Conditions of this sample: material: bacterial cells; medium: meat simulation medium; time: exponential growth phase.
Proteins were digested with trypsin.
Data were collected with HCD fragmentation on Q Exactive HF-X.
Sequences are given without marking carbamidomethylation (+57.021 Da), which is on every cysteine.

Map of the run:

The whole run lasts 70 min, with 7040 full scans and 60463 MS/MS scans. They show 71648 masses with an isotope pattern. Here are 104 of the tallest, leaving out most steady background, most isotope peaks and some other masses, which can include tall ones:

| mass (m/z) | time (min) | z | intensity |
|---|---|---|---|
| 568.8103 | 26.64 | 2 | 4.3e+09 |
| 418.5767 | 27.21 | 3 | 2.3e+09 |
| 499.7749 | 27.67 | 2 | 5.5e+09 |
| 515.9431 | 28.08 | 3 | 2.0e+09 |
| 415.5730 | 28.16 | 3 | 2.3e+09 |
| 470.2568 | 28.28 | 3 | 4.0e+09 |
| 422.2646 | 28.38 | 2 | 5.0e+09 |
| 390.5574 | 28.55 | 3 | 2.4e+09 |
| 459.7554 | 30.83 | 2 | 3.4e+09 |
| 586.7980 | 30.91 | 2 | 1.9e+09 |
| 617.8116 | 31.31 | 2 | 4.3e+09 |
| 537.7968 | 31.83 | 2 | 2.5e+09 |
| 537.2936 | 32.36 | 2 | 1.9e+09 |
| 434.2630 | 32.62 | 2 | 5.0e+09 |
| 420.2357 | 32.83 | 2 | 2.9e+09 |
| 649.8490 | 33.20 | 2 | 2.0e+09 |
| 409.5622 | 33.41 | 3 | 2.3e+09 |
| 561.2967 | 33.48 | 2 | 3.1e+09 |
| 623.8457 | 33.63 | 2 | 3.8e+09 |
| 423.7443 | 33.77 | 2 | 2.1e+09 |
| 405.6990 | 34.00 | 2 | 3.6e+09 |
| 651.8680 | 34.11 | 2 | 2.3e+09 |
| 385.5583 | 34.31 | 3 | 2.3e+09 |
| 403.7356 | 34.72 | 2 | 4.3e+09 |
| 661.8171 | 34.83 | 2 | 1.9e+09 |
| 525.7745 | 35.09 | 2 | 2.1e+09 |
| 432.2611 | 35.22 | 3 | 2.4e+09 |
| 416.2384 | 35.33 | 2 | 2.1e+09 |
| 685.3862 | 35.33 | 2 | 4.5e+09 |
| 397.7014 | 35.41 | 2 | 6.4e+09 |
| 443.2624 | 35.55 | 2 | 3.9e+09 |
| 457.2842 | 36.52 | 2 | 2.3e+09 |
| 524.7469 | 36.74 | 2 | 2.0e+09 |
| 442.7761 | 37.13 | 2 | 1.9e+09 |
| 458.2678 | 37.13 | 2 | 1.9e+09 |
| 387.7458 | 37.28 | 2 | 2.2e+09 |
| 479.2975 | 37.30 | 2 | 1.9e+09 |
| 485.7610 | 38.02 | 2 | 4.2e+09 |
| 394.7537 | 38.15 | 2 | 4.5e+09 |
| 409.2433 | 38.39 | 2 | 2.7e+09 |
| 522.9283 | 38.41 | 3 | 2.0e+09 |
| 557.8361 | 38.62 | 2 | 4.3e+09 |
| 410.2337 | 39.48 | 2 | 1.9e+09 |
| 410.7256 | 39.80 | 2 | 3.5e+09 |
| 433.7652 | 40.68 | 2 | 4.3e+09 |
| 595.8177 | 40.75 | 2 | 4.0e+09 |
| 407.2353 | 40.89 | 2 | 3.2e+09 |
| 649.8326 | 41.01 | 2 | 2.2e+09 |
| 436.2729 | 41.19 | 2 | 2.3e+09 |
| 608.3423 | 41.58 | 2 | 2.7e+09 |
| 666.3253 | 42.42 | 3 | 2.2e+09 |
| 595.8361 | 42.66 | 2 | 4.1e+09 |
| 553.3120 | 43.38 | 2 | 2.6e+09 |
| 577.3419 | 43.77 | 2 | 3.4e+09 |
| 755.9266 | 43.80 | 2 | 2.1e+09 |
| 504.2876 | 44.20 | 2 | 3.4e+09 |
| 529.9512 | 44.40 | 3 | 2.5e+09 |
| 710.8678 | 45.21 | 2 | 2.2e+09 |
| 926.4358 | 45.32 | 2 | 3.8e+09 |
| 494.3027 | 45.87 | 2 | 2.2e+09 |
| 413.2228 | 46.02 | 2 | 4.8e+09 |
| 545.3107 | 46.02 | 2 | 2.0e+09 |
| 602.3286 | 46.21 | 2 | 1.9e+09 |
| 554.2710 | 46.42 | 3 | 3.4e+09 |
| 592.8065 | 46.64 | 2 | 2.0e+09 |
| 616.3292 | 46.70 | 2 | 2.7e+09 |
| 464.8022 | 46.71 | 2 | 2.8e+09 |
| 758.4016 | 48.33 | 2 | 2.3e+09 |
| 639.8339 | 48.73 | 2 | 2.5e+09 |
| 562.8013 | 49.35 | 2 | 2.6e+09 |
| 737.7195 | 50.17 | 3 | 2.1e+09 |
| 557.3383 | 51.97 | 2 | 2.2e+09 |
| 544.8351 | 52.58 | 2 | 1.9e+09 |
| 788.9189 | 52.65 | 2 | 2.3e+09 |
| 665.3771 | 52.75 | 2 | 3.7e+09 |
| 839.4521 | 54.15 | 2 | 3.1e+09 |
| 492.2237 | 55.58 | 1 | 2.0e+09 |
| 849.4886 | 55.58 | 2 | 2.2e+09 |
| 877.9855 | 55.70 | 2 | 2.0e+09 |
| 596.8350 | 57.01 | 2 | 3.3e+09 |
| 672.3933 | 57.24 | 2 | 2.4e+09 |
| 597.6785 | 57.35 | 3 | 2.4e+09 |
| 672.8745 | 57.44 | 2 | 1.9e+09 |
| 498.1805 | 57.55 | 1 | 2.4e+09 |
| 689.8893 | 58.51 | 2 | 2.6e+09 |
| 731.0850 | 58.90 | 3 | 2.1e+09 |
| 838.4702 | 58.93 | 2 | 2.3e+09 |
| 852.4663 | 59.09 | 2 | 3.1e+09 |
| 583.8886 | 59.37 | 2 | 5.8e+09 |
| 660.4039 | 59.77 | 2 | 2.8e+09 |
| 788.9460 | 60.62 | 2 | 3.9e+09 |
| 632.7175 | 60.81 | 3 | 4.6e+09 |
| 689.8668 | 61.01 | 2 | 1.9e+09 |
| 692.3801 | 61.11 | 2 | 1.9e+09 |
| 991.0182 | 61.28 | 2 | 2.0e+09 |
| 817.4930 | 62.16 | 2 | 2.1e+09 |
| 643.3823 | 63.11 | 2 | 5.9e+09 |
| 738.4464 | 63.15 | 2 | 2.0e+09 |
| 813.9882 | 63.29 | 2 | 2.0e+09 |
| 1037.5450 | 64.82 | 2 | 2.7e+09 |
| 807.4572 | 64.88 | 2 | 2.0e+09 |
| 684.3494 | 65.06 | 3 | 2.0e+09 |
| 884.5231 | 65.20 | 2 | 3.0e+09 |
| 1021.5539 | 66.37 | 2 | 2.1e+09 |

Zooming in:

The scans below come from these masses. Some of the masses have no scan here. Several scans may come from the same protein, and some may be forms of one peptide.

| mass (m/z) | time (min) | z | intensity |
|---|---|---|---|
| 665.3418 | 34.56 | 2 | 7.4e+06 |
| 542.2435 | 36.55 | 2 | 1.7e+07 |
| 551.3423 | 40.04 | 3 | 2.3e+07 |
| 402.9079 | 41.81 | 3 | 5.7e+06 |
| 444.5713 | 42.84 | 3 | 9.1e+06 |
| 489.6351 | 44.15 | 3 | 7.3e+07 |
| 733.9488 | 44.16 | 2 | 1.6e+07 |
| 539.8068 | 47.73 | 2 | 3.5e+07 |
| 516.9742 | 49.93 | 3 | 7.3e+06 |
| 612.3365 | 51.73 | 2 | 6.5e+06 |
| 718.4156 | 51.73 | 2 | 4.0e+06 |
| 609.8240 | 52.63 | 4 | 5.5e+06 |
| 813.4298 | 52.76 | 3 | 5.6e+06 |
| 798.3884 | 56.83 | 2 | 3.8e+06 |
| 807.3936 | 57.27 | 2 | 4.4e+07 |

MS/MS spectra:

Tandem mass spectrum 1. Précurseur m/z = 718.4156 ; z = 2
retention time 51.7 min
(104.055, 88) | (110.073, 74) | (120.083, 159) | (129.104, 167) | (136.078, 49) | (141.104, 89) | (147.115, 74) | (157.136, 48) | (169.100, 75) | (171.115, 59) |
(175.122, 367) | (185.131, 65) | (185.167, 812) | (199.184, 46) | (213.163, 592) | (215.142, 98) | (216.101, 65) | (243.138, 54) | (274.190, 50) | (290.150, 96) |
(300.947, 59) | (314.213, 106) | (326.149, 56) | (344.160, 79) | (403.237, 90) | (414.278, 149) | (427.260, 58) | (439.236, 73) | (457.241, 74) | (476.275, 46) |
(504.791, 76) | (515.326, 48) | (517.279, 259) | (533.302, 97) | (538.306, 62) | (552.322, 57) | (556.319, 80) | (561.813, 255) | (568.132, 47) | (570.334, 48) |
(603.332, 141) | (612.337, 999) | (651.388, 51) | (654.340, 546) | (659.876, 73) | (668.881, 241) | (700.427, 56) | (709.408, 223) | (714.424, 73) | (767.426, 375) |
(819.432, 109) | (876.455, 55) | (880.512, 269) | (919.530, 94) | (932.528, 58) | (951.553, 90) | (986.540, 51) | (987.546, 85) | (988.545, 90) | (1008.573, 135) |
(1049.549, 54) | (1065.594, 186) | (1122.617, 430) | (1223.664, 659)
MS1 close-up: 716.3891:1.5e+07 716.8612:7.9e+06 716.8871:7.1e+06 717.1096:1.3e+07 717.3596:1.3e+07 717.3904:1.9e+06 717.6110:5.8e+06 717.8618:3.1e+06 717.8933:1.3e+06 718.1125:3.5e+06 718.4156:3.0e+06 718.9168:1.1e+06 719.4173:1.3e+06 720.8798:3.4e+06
Labelled peaks:
ion	m/z
y1 +R	175.122
y2 +D	290.150
y3 +I	403.237
y4 +N	517.279
y5 +H	654.340
y6 +L	767.426
y7 +L	880.512
y8 +A	951.553
y8^2	476.275
y9 +G	1008.573
y9^2	504.791
y10 +G	1065.594
y10^2	533.302
y11 +G	1122.617
y11^2	561.813
y12 +T	1223.664
y12^2	612.337
y13^2 +L	668.881
b2 +VL	213.163
b3 +T	314.213
b7	556.319
y12-H2O^2	603.332
y13-H2O^2	659.876
b7-H2O	538.306
b8-H2O	651.388
a2	185.167
parent-H2O^2	709.408
internal-AL-CO	157.136
internal-AL	185.131
internal-LT	215.142
internal-TGG	216.101
imm(H)	110.073
Potential peptides:
  VLTGGGALLHNIDR, 99%
Source protein: Cell shape-determining protein MreB (mreB, A0A1D2KDI7)

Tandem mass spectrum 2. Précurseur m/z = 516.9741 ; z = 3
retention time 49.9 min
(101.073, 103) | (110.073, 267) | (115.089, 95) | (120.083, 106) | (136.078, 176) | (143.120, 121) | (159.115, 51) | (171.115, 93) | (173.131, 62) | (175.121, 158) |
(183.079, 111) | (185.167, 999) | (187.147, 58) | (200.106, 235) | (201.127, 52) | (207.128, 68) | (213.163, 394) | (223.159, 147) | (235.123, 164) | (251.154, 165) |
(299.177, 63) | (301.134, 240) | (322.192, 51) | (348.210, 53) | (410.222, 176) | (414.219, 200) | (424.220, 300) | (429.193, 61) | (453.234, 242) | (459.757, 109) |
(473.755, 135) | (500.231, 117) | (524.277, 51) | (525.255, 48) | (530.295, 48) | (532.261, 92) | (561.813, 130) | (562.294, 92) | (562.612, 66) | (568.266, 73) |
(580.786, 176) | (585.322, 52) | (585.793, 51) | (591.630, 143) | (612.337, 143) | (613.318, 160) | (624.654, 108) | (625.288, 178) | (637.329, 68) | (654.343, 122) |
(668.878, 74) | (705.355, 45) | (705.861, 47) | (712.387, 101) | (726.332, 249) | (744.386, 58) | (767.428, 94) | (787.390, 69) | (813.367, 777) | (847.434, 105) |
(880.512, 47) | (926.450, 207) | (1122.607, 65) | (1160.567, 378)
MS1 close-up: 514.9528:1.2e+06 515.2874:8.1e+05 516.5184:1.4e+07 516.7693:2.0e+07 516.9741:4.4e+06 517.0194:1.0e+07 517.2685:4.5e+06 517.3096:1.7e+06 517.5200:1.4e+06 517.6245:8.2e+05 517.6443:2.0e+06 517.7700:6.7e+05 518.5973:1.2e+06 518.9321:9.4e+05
Against scan 1, this peptide measures about 113.08 Da heavier. Shared peaks include that scan's y1, y5, y6, y7, y11, y11^2, y12^2 and y13^2.
Labelled peaks:
ion	m/z
y1 +R	175.121
y5	654.343
y6 +L	767.428
y7 +L	880.512
y11	1122.607
y11^2	561.813
y12^2 +T	612.337
y13^2 +L	668.878
b2 +IV	213.163
a2	185.167
internal-GGAL	299.177
imm(H)	110.073
Potential peptides:
  IVLTGGGALLHNIDR, 99%
Source protein: Cell shape-determining protein MreB (mreB, A0A1D2KDI7)

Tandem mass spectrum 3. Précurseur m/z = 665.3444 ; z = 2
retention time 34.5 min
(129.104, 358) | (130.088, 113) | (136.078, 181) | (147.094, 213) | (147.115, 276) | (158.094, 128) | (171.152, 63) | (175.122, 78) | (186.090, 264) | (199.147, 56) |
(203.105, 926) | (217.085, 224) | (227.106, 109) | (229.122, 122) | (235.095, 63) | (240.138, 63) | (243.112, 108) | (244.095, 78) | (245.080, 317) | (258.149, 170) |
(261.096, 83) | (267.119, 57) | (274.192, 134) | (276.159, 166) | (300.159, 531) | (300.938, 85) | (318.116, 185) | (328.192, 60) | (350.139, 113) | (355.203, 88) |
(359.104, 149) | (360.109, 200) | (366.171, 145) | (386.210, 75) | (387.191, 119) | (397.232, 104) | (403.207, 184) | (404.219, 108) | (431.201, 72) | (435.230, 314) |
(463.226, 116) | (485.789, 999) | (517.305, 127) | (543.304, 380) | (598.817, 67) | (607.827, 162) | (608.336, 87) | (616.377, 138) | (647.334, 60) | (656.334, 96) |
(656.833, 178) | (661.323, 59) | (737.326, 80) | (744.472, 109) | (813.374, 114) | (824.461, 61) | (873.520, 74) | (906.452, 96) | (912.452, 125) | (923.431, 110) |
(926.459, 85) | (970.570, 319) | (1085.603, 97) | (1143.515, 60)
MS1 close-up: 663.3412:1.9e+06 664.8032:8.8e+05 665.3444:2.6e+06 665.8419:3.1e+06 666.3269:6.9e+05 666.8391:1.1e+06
Labelled peaks: none
Potential peptides: no confident match

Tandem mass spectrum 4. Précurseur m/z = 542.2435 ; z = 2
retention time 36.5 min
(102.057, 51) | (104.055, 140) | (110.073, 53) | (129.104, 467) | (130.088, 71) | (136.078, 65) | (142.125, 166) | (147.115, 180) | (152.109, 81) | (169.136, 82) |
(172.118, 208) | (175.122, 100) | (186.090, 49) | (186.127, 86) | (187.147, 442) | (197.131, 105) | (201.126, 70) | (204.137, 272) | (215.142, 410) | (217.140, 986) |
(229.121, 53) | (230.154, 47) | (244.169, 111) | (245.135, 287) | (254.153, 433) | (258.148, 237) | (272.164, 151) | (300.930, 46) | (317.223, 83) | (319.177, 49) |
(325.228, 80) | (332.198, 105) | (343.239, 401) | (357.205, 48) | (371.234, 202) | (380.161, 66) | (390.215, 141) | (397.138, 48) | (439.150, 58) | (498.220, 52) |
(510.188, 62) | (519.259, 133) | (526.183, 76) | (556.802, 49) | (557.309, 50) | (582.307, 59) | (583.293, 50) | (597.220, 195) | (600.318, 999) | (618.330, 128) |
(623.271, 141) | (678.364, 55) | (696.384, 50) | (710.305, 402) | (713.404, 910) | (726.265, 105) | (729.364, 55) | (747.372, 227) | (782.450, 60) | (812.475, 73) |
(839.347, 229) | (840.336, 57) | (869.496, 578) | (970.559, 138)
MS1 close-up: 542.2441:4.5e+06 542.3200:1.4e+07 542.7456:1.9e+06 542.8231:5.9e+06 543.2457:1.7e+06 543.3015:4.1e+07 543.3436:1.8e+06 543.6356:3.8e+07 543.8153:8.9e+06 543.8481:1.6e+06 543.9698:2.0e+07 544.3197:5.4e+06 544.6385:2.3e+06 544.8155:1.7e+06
Labelled peaks: none
Potential peptides: unassigned

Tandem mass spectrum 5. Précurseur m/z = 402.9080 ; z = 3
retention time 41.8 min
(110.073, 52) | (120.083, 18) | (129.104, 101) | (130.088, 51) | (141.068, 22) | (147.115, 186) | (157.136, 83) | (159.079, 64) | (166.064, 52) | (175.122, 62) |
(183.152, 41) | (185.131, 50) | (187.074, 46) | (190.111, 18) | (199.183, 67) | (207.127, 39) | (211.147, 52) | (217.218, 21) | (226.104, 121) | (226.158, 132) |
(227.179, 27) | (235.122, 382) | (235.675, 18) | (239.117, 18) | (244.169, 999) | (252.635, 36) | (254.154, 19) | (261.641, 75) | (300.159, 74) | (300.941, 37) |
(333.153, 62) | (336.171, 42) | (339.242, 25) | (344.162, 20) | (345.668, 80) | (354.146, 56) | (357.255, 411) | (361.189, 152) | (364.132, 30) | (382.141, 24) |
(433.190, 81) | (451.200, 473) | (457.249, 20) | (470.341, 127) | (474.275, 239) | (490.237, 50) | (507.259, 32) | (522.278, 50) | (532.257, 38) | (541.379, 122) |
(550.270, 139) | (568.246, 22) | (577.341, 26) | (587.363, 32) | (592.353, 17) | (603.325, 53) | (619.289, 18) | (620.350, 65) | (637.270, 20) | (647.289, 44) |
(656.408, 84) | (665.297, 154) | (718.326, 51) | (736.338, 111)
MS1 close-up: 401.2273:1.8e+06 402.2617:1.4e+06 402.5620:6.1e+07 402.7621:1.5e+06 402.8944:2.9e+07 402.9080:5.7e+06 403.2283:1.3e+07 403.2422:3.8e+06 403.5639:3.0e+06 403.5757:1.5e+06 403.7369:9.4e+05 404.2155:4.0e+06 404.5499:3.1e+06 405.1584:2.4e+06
Labelled peaks:
ion	m/z
y1 +R	175.122
y3 +GE	361.189
y4 +I	474.275
y5 +L	587.363
b4	507.259
b5 +L	620.350
y3-NH3	344.162
y4-NH3	457.249
b4-NH3	490.237
b5-NH3	603.325
a5	592.353
Potential peptides:
  KTYNLLIGER, 90%
Source protein: Cell shape-determining protein MreB (mreB, A0A1D2KDI7)

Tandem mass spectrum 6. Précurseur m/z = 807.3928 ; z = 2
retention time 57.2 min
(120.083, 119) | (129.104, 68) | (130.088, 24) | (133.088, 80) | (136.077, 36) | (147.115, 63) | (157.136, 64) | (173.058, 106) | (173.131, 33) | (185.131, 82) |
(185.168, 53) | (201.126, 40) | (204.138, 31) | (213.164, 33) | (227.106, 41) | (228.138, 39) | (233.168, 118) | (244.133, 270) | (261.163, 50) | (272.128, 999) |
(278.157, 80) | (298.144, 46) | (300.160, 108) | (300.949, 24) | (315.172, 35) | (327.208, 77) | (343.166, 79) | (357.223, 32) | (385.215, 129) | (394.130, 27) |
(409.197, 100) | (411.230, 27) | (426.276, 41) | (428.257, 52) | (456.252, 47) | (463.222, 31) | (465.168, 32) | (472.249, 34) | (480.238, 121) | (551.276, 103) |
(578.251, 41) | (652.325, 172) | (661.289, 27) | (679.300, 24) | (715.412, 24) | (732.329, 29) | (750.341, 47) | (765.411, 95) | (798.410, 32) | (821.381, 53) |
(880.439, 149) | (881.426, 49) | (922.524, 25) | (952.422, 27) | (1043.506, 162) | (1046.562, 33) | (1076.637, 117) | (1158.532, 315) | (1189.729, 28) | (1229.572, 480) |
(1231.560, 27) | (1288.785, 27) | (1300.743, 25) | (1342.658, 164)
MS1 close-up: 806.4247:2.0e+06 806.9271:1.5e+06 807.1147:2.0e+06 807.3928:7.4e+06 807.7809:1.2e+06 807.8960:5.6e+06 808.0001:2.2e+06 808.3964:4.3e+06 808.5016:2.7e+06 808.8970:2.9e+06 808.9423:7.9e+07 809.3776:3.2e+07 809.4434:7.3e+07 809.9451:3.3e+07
Labelled peaks:
ion	m/z
y1 +K	147.115
y2 +M	278.157
y3 +M	409.197
y4 +A	480.238
y5 +A	551.276
y6 +T	652.325
y7 +I	765.411
y8 +D	880.439
y9 +Y	1043.506
y10 +D	1158.532
y11 +A	1229.572
y12 +I	1342.658
b2 +DG	173.058
b3 +V	272.128
b4 +I	385.215
b5 +A	456.252
y1-H2O	129.104
y1-NH3	130.088
a3	244.133
a5	428.257
internal-IA-CO	157.136
internal-IA	185.131
internal-VI-CO	185.168
internal-VI	213.164
internal-IAD	300.160
internal-DYD	394.130
internal-IADY	463.222
internal-ADYD	465.168
imm(Y)	136.077
Potential peptides:
  DGVIADYDITAAMMK, 99%
Source protein: Cell shape-determining protein MreB (mreB, A0A1D2KDI7)
Apparently also in the isolation window: NLVVLPIVGSTIPHR/2 at m/z 808.00, with b2 228.138, b3 327.208, b4 426.276, y10 1076.637, y11 1189.729, y12 1288.785

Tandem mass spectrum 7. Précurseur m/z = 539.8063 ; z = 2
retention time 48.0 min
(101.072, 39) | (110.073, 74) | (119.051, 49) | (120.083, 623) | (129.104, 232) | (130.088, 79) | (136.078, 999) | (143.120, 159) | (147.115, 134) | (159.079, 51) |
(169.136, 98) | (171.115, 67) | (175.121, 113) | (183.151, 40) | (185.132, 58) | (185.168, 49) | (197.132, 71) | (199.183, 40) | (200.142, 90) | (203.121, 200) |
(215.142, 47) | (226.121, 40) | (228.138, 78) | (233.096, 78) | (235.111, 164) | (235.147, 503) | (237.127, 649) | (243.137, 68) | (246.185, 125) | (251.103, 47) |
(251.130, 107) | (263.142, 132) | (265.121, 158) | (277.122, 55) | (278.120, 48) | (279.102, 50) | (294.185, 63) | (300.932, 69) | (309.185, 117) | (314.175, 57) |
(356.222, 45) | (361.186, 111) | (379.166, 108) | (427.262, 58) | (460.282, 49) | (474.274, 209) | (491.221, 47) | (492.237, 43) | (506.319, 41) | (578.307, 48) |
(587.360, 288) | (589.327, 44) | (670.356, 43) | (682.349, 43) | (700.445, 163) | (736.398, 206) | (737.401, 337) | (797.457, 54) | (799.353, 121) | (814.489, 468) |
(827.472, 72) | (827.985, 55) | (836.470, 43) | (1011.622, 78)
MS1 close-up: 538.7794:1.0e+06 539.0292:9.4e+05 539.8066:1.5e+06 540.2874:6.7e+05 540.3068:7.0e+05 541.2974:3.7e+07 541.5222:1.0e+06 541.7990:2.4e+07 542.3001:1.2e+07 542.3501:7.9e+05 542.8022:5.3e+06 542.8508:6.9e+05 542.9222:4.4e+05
Relative to scan 5, this peptide measures about 128.10 Da lighter. Shared peaks include that scan's y1, y3, y4 and y5. Shifted by that mass: scan 5's b4 to 379.166 (b3 here).
Labelled peaks:
ion	m/z
y1 +R	175.121
y3 +GE	361.186
y4 +I	474.274
y5 +L	587.360
y5^2	294.185
y6 +L	700.445
y7 +N	814.489
b2 +TY	265.121
b3 +N	379.166
y7-NH3	797.457
a2	237.127
imm(Y)	136.078
Potential peptides:
  TYNLLIGER, 99%
Source protein: Cell shape-determining protein MreB (mreB, A0A1D2KDI7)

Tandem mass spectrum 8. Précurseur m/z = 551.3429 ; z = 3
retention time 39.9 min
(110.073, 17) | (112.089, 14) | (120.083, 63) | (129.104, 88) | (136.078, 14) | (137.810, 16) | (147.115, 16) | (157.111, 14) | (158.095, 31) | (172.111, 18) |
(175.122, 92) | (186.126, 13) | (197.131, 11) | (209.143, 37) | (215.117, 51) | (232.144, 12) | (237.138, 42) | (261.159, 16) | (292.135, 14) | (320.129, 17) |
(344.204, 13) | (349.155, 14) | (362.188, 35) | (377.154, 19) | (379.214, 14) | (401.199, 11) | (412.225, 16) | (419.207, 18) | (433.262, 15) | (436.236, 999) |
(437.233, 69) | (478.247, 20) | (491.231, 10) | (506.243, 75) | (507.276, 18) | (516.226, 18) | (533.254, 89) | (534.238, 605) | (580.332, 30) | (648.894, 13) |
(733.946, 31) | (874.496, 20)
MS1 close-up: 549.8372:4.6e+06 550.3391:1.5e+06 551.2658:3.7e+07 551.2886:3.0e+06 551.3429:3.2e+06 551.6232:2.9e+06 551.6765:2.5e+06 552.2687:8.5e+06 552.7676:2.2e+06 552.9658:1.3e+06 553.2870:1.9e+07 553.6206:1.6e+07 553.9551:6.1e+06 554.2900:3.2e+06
Labelled peaks:
ion	m/z
y1 +K	147.115
y2 +N	261.159
y12^2	648.894
y14^2 +GI	733.946
b2 +GK	186.126
y1-H2O	129.104
imm(R-NH3)	112.089
Potential peptides:
  GKGIALREPSVVAINK, 65%
Source protein: Cell shape-determining protein MreB (mreB, A0A1D2KDI7), if the peptide is right

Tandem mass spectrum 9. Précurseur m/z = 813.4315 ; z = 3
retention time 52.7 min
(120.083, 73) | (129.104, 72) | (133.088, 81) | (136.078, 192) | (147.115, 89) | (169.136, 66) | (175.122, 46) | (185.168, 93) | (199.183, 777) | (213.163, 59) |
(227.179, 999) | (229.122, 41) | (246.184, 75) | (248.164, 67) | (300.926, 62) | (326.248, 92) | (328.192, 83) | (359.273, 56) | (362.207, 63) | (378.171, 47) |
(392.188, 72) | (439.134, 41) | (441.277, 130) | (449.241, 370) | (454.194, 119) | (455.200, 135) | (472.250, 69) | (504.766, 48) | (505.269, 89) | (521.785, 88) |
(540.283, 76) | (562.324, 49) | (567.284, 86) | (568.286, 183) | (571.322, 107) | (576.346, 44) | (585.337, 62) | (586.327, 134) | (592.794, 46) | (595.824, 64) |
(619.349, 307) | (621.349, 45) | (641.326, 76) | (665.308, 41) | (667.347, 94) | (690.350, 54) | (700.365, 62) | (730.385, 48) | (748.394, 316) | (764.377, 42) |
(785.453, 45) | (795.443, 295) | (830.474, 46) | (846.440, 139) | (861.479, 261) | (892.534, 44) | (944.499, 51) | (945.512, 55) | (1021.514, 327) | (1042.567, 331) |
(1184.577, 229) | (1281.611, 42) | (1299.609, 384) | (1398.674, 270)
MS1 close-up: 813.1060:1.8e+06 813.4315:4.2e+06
Labelled peaks:
ion	m/z
y1 +R	175.122
y6	690.350
y8 +GV	846.440
y9 +V	945.512
y10 +P	1042.567
y10^2	521.785
b10^2	504.766
b12^2 +IC	641.326
b19-NH3^2	944.499
b10^2 isotope	505.269
Potential peptides:
  GMGIGKPHVMICIPVGVTGVEER as its M+2 isotope, 90%
Source protein: Cell shape-determining protein MreB (mreB, A0A1D2KDI7)

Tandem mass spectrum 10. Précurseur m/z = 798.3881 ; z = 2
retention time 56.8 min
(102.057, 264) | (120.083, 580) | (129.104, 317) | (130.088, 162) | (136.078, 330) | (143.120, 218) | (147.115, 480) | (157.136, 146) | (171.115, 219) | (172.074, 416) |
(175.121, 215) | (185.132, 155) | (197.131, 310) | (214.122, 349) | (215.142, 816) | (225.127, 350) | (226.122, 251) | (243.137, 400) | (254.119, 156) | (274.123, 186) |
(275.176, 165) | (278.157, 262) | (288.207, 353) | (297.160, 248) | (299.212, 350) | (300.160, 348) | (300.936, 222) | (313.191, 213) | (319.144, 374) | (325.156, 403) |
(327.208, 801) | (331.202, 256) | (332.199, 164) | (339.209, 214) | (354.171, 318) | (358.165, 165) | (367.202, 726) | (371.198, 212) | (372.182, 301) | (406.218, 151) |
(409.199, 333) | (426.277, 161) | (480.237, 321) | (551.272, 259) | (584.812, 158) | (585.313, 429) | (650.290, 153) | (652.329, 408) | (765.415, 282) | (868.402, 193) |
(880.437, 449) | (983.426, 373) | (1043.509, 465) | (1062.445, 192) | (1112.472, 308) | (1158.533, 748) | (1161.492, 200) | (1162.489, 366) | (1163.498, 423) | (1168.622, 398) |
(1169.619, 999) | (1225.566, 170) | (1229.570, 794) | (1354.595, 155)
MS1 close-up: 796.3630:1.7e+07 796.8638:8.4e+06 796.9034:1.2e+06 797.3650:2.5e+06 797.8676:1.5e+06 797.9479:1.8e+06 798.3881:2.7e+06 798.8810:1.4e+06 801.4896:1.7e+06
Against scan 6, the neutral mass is about 18.01 Da lighter. Shared peaks include scan 6's y4, y5, y6, y7, y8, y9, y10 and y11. Moved by the same mass: that scan's b3 to 254.119, b4 to 367.202.
Labelled peaks:
ion	m/z
y1 +K	147.115
y2 +M	278.157
y3 +M	409.199
y4 +A	480.237
y5 +A	551.272
y6 +T	652.329
y7 +I	765.415
y8 +D	880.437
y9 +Y	1043.509
y10 +D	1158.533
y11 +A	1229.570
b3 +D(-h2o)GV	254.119
b4 +I	367.202
y1-H2O	129.104
y1-NH3	130.088
a3	226.122
a4	339.209
internal-IAD	300.160
imm(Y)	136.078
Potential peptides:
  D(-h2o)GVIADYDITAAMMK, 85%
Source protein: Cell shape-determining protein MreB (mreB, A0A1D2KDI7)

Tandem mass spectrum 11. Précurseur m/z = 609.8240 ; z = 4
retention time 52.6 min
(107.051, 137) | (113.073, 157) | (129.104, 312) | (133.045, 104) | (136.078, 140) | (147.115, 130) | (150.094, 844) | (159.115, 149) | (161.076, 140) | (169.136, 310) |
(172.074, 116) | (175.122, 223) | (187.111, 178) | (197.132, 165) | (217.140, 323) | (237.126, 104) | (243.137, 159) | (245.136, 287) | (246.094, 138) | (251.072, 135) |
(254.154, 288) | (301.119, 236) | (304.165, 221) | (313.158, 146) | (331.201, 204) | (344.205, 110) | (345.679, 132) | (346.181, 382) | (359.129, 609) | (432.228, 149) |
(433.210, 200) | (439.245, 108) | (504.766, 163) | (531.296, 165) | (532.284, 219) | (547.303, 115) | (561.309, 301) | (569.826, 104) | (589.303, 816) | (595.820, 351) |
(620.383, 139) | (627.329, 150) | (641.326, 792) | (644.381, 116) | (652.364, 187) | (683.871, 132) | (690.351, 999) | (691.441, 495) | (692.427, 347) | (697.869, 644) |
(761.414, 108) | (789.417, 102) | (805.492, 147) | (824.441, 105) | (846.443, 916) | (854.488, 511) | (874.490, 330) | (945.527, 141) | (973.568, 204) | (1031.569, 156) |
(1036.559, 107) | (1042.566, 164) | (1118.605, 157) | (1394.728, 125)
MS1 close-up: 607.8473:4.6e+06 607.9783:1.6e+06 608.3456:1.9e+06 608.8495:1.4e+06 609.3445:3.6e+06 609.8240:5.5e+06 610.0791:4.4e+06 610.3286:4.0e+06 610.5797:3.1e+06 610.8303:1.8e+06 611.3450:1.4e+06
Labelled peaks:
ion	m/z
y1 +R	175.122
y2 +E	304.165
y3 +E	433.210
y4 +V	532.284
y5 +G	589.303
y6 +T	690.351
y6^2	345.679
y7 +V	789.417
y8 +G	846.443
y10 +PV	1042.566
b3 +GMG	246.094
b9^2	439.245
b10^2 +M	504.766
b11^2 +I	561.309
b12^2 +C	641.326
b13 +I	1394.728
b13^2	697.869
b16^2 +PVG	824.441
a2	161.076
internal-PVG	254.154
internal-VMI	344.205
imm(C(cam))	133.045
Potential peptides:
  GMGIGKPHVMICIPVGVTGVEER, 90%
Source protein: Cell shape-determining protein MreB (mreB, A0A1D2KDI7)

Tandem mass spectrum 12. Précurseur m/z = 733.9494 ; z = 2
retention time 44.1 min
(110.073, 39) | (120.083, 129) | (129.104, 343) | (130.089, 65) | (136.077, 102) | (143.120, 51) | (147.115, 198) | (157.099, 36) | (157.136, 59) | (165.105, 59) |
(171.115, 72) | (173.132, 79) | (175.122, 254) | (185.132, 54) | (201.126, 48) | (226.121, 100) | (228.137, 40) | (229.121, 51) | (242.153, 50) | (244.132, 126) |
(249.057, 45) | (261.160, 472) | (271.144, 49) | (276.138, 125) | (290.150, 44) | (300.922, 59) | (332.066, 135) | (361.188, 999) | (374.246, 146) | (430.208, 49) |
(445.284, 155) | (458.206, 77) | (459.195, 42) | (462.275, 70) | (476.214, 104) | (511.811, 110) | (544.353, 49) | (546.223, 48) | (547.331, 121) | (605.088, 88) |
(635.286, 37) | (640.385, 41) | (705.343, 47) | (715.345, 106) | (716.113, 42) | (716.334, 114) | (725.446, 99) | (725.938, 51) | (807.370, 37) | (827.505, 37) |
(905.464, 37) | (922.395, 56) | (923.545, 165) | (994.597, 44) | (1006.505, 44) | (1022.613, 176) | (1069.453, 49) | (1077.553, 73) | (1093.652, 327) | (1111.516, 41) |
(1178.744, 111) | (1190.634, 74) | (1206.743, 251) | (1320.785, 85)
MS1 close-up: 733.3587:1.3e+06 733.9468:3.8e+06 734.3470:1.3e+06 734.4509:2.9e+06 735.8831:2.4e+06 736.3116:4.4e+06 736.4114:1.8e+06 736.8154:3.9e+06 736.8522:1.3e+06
Labelled peaks:
ion	m/z
y1 +K	147.115
y2 +N	261.160
y3 +I	374.246
y4 +A	445.284
y5 +V	544.353
y8 +PSV	827.505
b2 +GI	171.115
b3 +A	242.153
b6 +LRE	640.385
b9 +PSV	923.545
b9^2	462.275
b10 +V	1022.613
b10^2	511.811
b11 +A	1093.652
b11^2	547.331
b12 +I	1206.743
b13 +N	1320.785
y1-H2O	129.104
y1-NH3	130.089
y2-NH3	244.132
a2	143.120
a12	1178.744
Potential peptides:
  GIALREPSVVAINK, 99%
Source protein: Cell shape-determining protein MreB (mreB, A0A1D2KDI7)

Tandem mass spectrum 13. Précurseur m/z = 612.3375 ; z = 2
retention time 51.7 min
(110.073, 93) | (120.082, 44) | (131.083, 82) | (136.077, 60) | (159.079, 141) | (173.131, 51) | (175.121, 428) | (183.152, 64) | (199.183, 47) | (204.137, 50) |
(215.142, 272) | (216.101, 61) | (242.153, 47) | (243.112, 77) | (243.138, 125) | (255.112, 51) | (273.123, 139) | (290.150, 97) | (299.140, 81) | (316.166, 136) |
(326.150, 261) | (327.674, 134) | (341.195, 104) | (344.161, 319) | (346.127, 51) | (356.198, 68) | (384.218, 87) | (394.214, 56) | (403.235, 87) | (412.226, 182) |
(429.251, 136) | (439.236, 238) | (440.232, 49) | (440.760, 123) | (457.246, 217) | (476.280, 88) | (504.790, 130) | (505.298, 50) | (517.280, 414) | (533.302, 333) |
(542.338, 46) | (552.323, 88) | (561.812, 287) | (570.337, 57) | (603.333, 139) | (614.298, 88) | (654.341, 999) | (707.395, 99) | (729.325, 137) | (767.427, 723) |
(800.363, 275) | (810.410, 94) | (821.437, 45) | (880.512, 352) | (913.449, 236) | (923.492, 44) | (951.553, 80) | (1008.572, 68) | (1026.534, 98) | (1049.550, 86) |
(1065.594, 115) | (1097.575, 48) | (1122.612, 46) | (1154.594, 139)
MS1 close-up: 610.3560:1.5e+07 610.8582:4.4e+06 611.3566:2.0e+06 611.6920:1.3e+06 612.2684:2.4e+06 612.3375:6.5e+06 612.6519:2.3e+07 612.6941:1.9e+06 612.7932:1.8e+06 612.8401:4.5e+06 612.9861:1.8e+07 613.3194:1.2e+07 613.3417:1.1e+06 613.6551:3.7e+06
Relative to scan 1, the neutral mass is about 212.16 Da lighter. The two peak together, so the shorter may have broken off the longer in the ion source. The peaks in common include that scan's y8, y8^2, y9, y9^2, y10, y10^2, y11 and y11^2. Moved by the same mass: scan 1's b7 to 344.161 (b5 here).
Labelled peaks:
ion	m/z
y1 +R	175.121
y2 +D	290.150
y3 +I	403.235
y4 +N	517.280
y5 +H	654.341
y6 +L	767.427
y6^2	384.218
y7 +L	880.512
y7^2	440.760
y8 +A	951.553
y8^2	476.280
y9 +G	1008.572
y9^2	504.790
y10 +G	1065.594
y10^2	533.302
y11 +G	1122.612
y11^2	561.812
b2 +TG	159.079
b3 +G	216.101
b4 +G	273.123
b5 +A	344.161
b6 +L	457.246
b7 +L	570.337
b8 +H	707.395
b9 +N	821.437
b11 +ID	1049.550
b4-H2O	255.112
b5-H2O	326.150
b6-H2O	439.236
b7-H2O	552.323
a2	131.083
a5	316.166
a6	429.251
a7	542.338
parent-H2O^2	603.333
internal-GAL	242.153
internal-GGGA	243.112
imm(H)	110.073
Potential peptides:
  TGGGALLHNIDR, 99%
Source protein: Cell shape-determining protein MreB (mreB, A0A1D2KDI7)

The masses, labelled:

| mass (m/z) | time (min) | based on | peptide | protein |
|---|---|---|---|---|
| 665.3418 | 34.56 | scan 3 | unknown | - |
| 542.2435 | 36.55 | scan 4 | unknown | - |
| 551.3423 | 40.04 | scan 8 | GKGIALREPSVVAINK (uncertain) | mreB, if the peptide is right |
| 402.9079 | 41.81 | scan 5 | KTYNLLIGER | mreB |
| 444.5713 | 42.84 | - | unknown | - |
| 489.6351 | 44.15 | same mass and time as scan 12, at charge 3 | GIALREPSVVAINK | mreB |
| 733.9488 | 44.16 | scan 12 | GIALREPSVVAINK | mreB |
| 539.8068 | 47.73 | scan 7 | TYNLLIGER | mreB |
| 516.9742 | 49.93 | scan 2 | IVLTGGGALLHNIDR | mreB |
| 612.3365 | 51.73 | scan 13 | TGGGALLHNIDR | mreB |
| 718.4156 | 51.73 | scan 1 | VLTGGGALLHNIDR | mreB |
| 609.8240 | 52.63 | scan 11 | GMGIGKPHVMICIPVGVTGVEER | mreB |
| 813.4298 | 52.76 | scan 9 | GMGIGKPHVMICIPVGVTGVEER as its M+2 isotope | mreB |
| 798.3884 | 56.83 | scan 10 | D(-h2o)GVIADYDITAAMMK | mreB |
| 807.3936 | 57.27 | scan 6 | DGVIADYDITAAMMK | mreB |

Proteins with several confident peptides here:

- Scans 1, 2, 5, 6, 7, 9, 10, 11, 12 and 13: 8 peptides of Cell shape-determining protein MreB (mreB, A0A1D2KDI7). These scans cover residues 26-39, 70-84, 93-115, 195-204 and 283-297 of its 338 residues. Scan 8 may belong here too.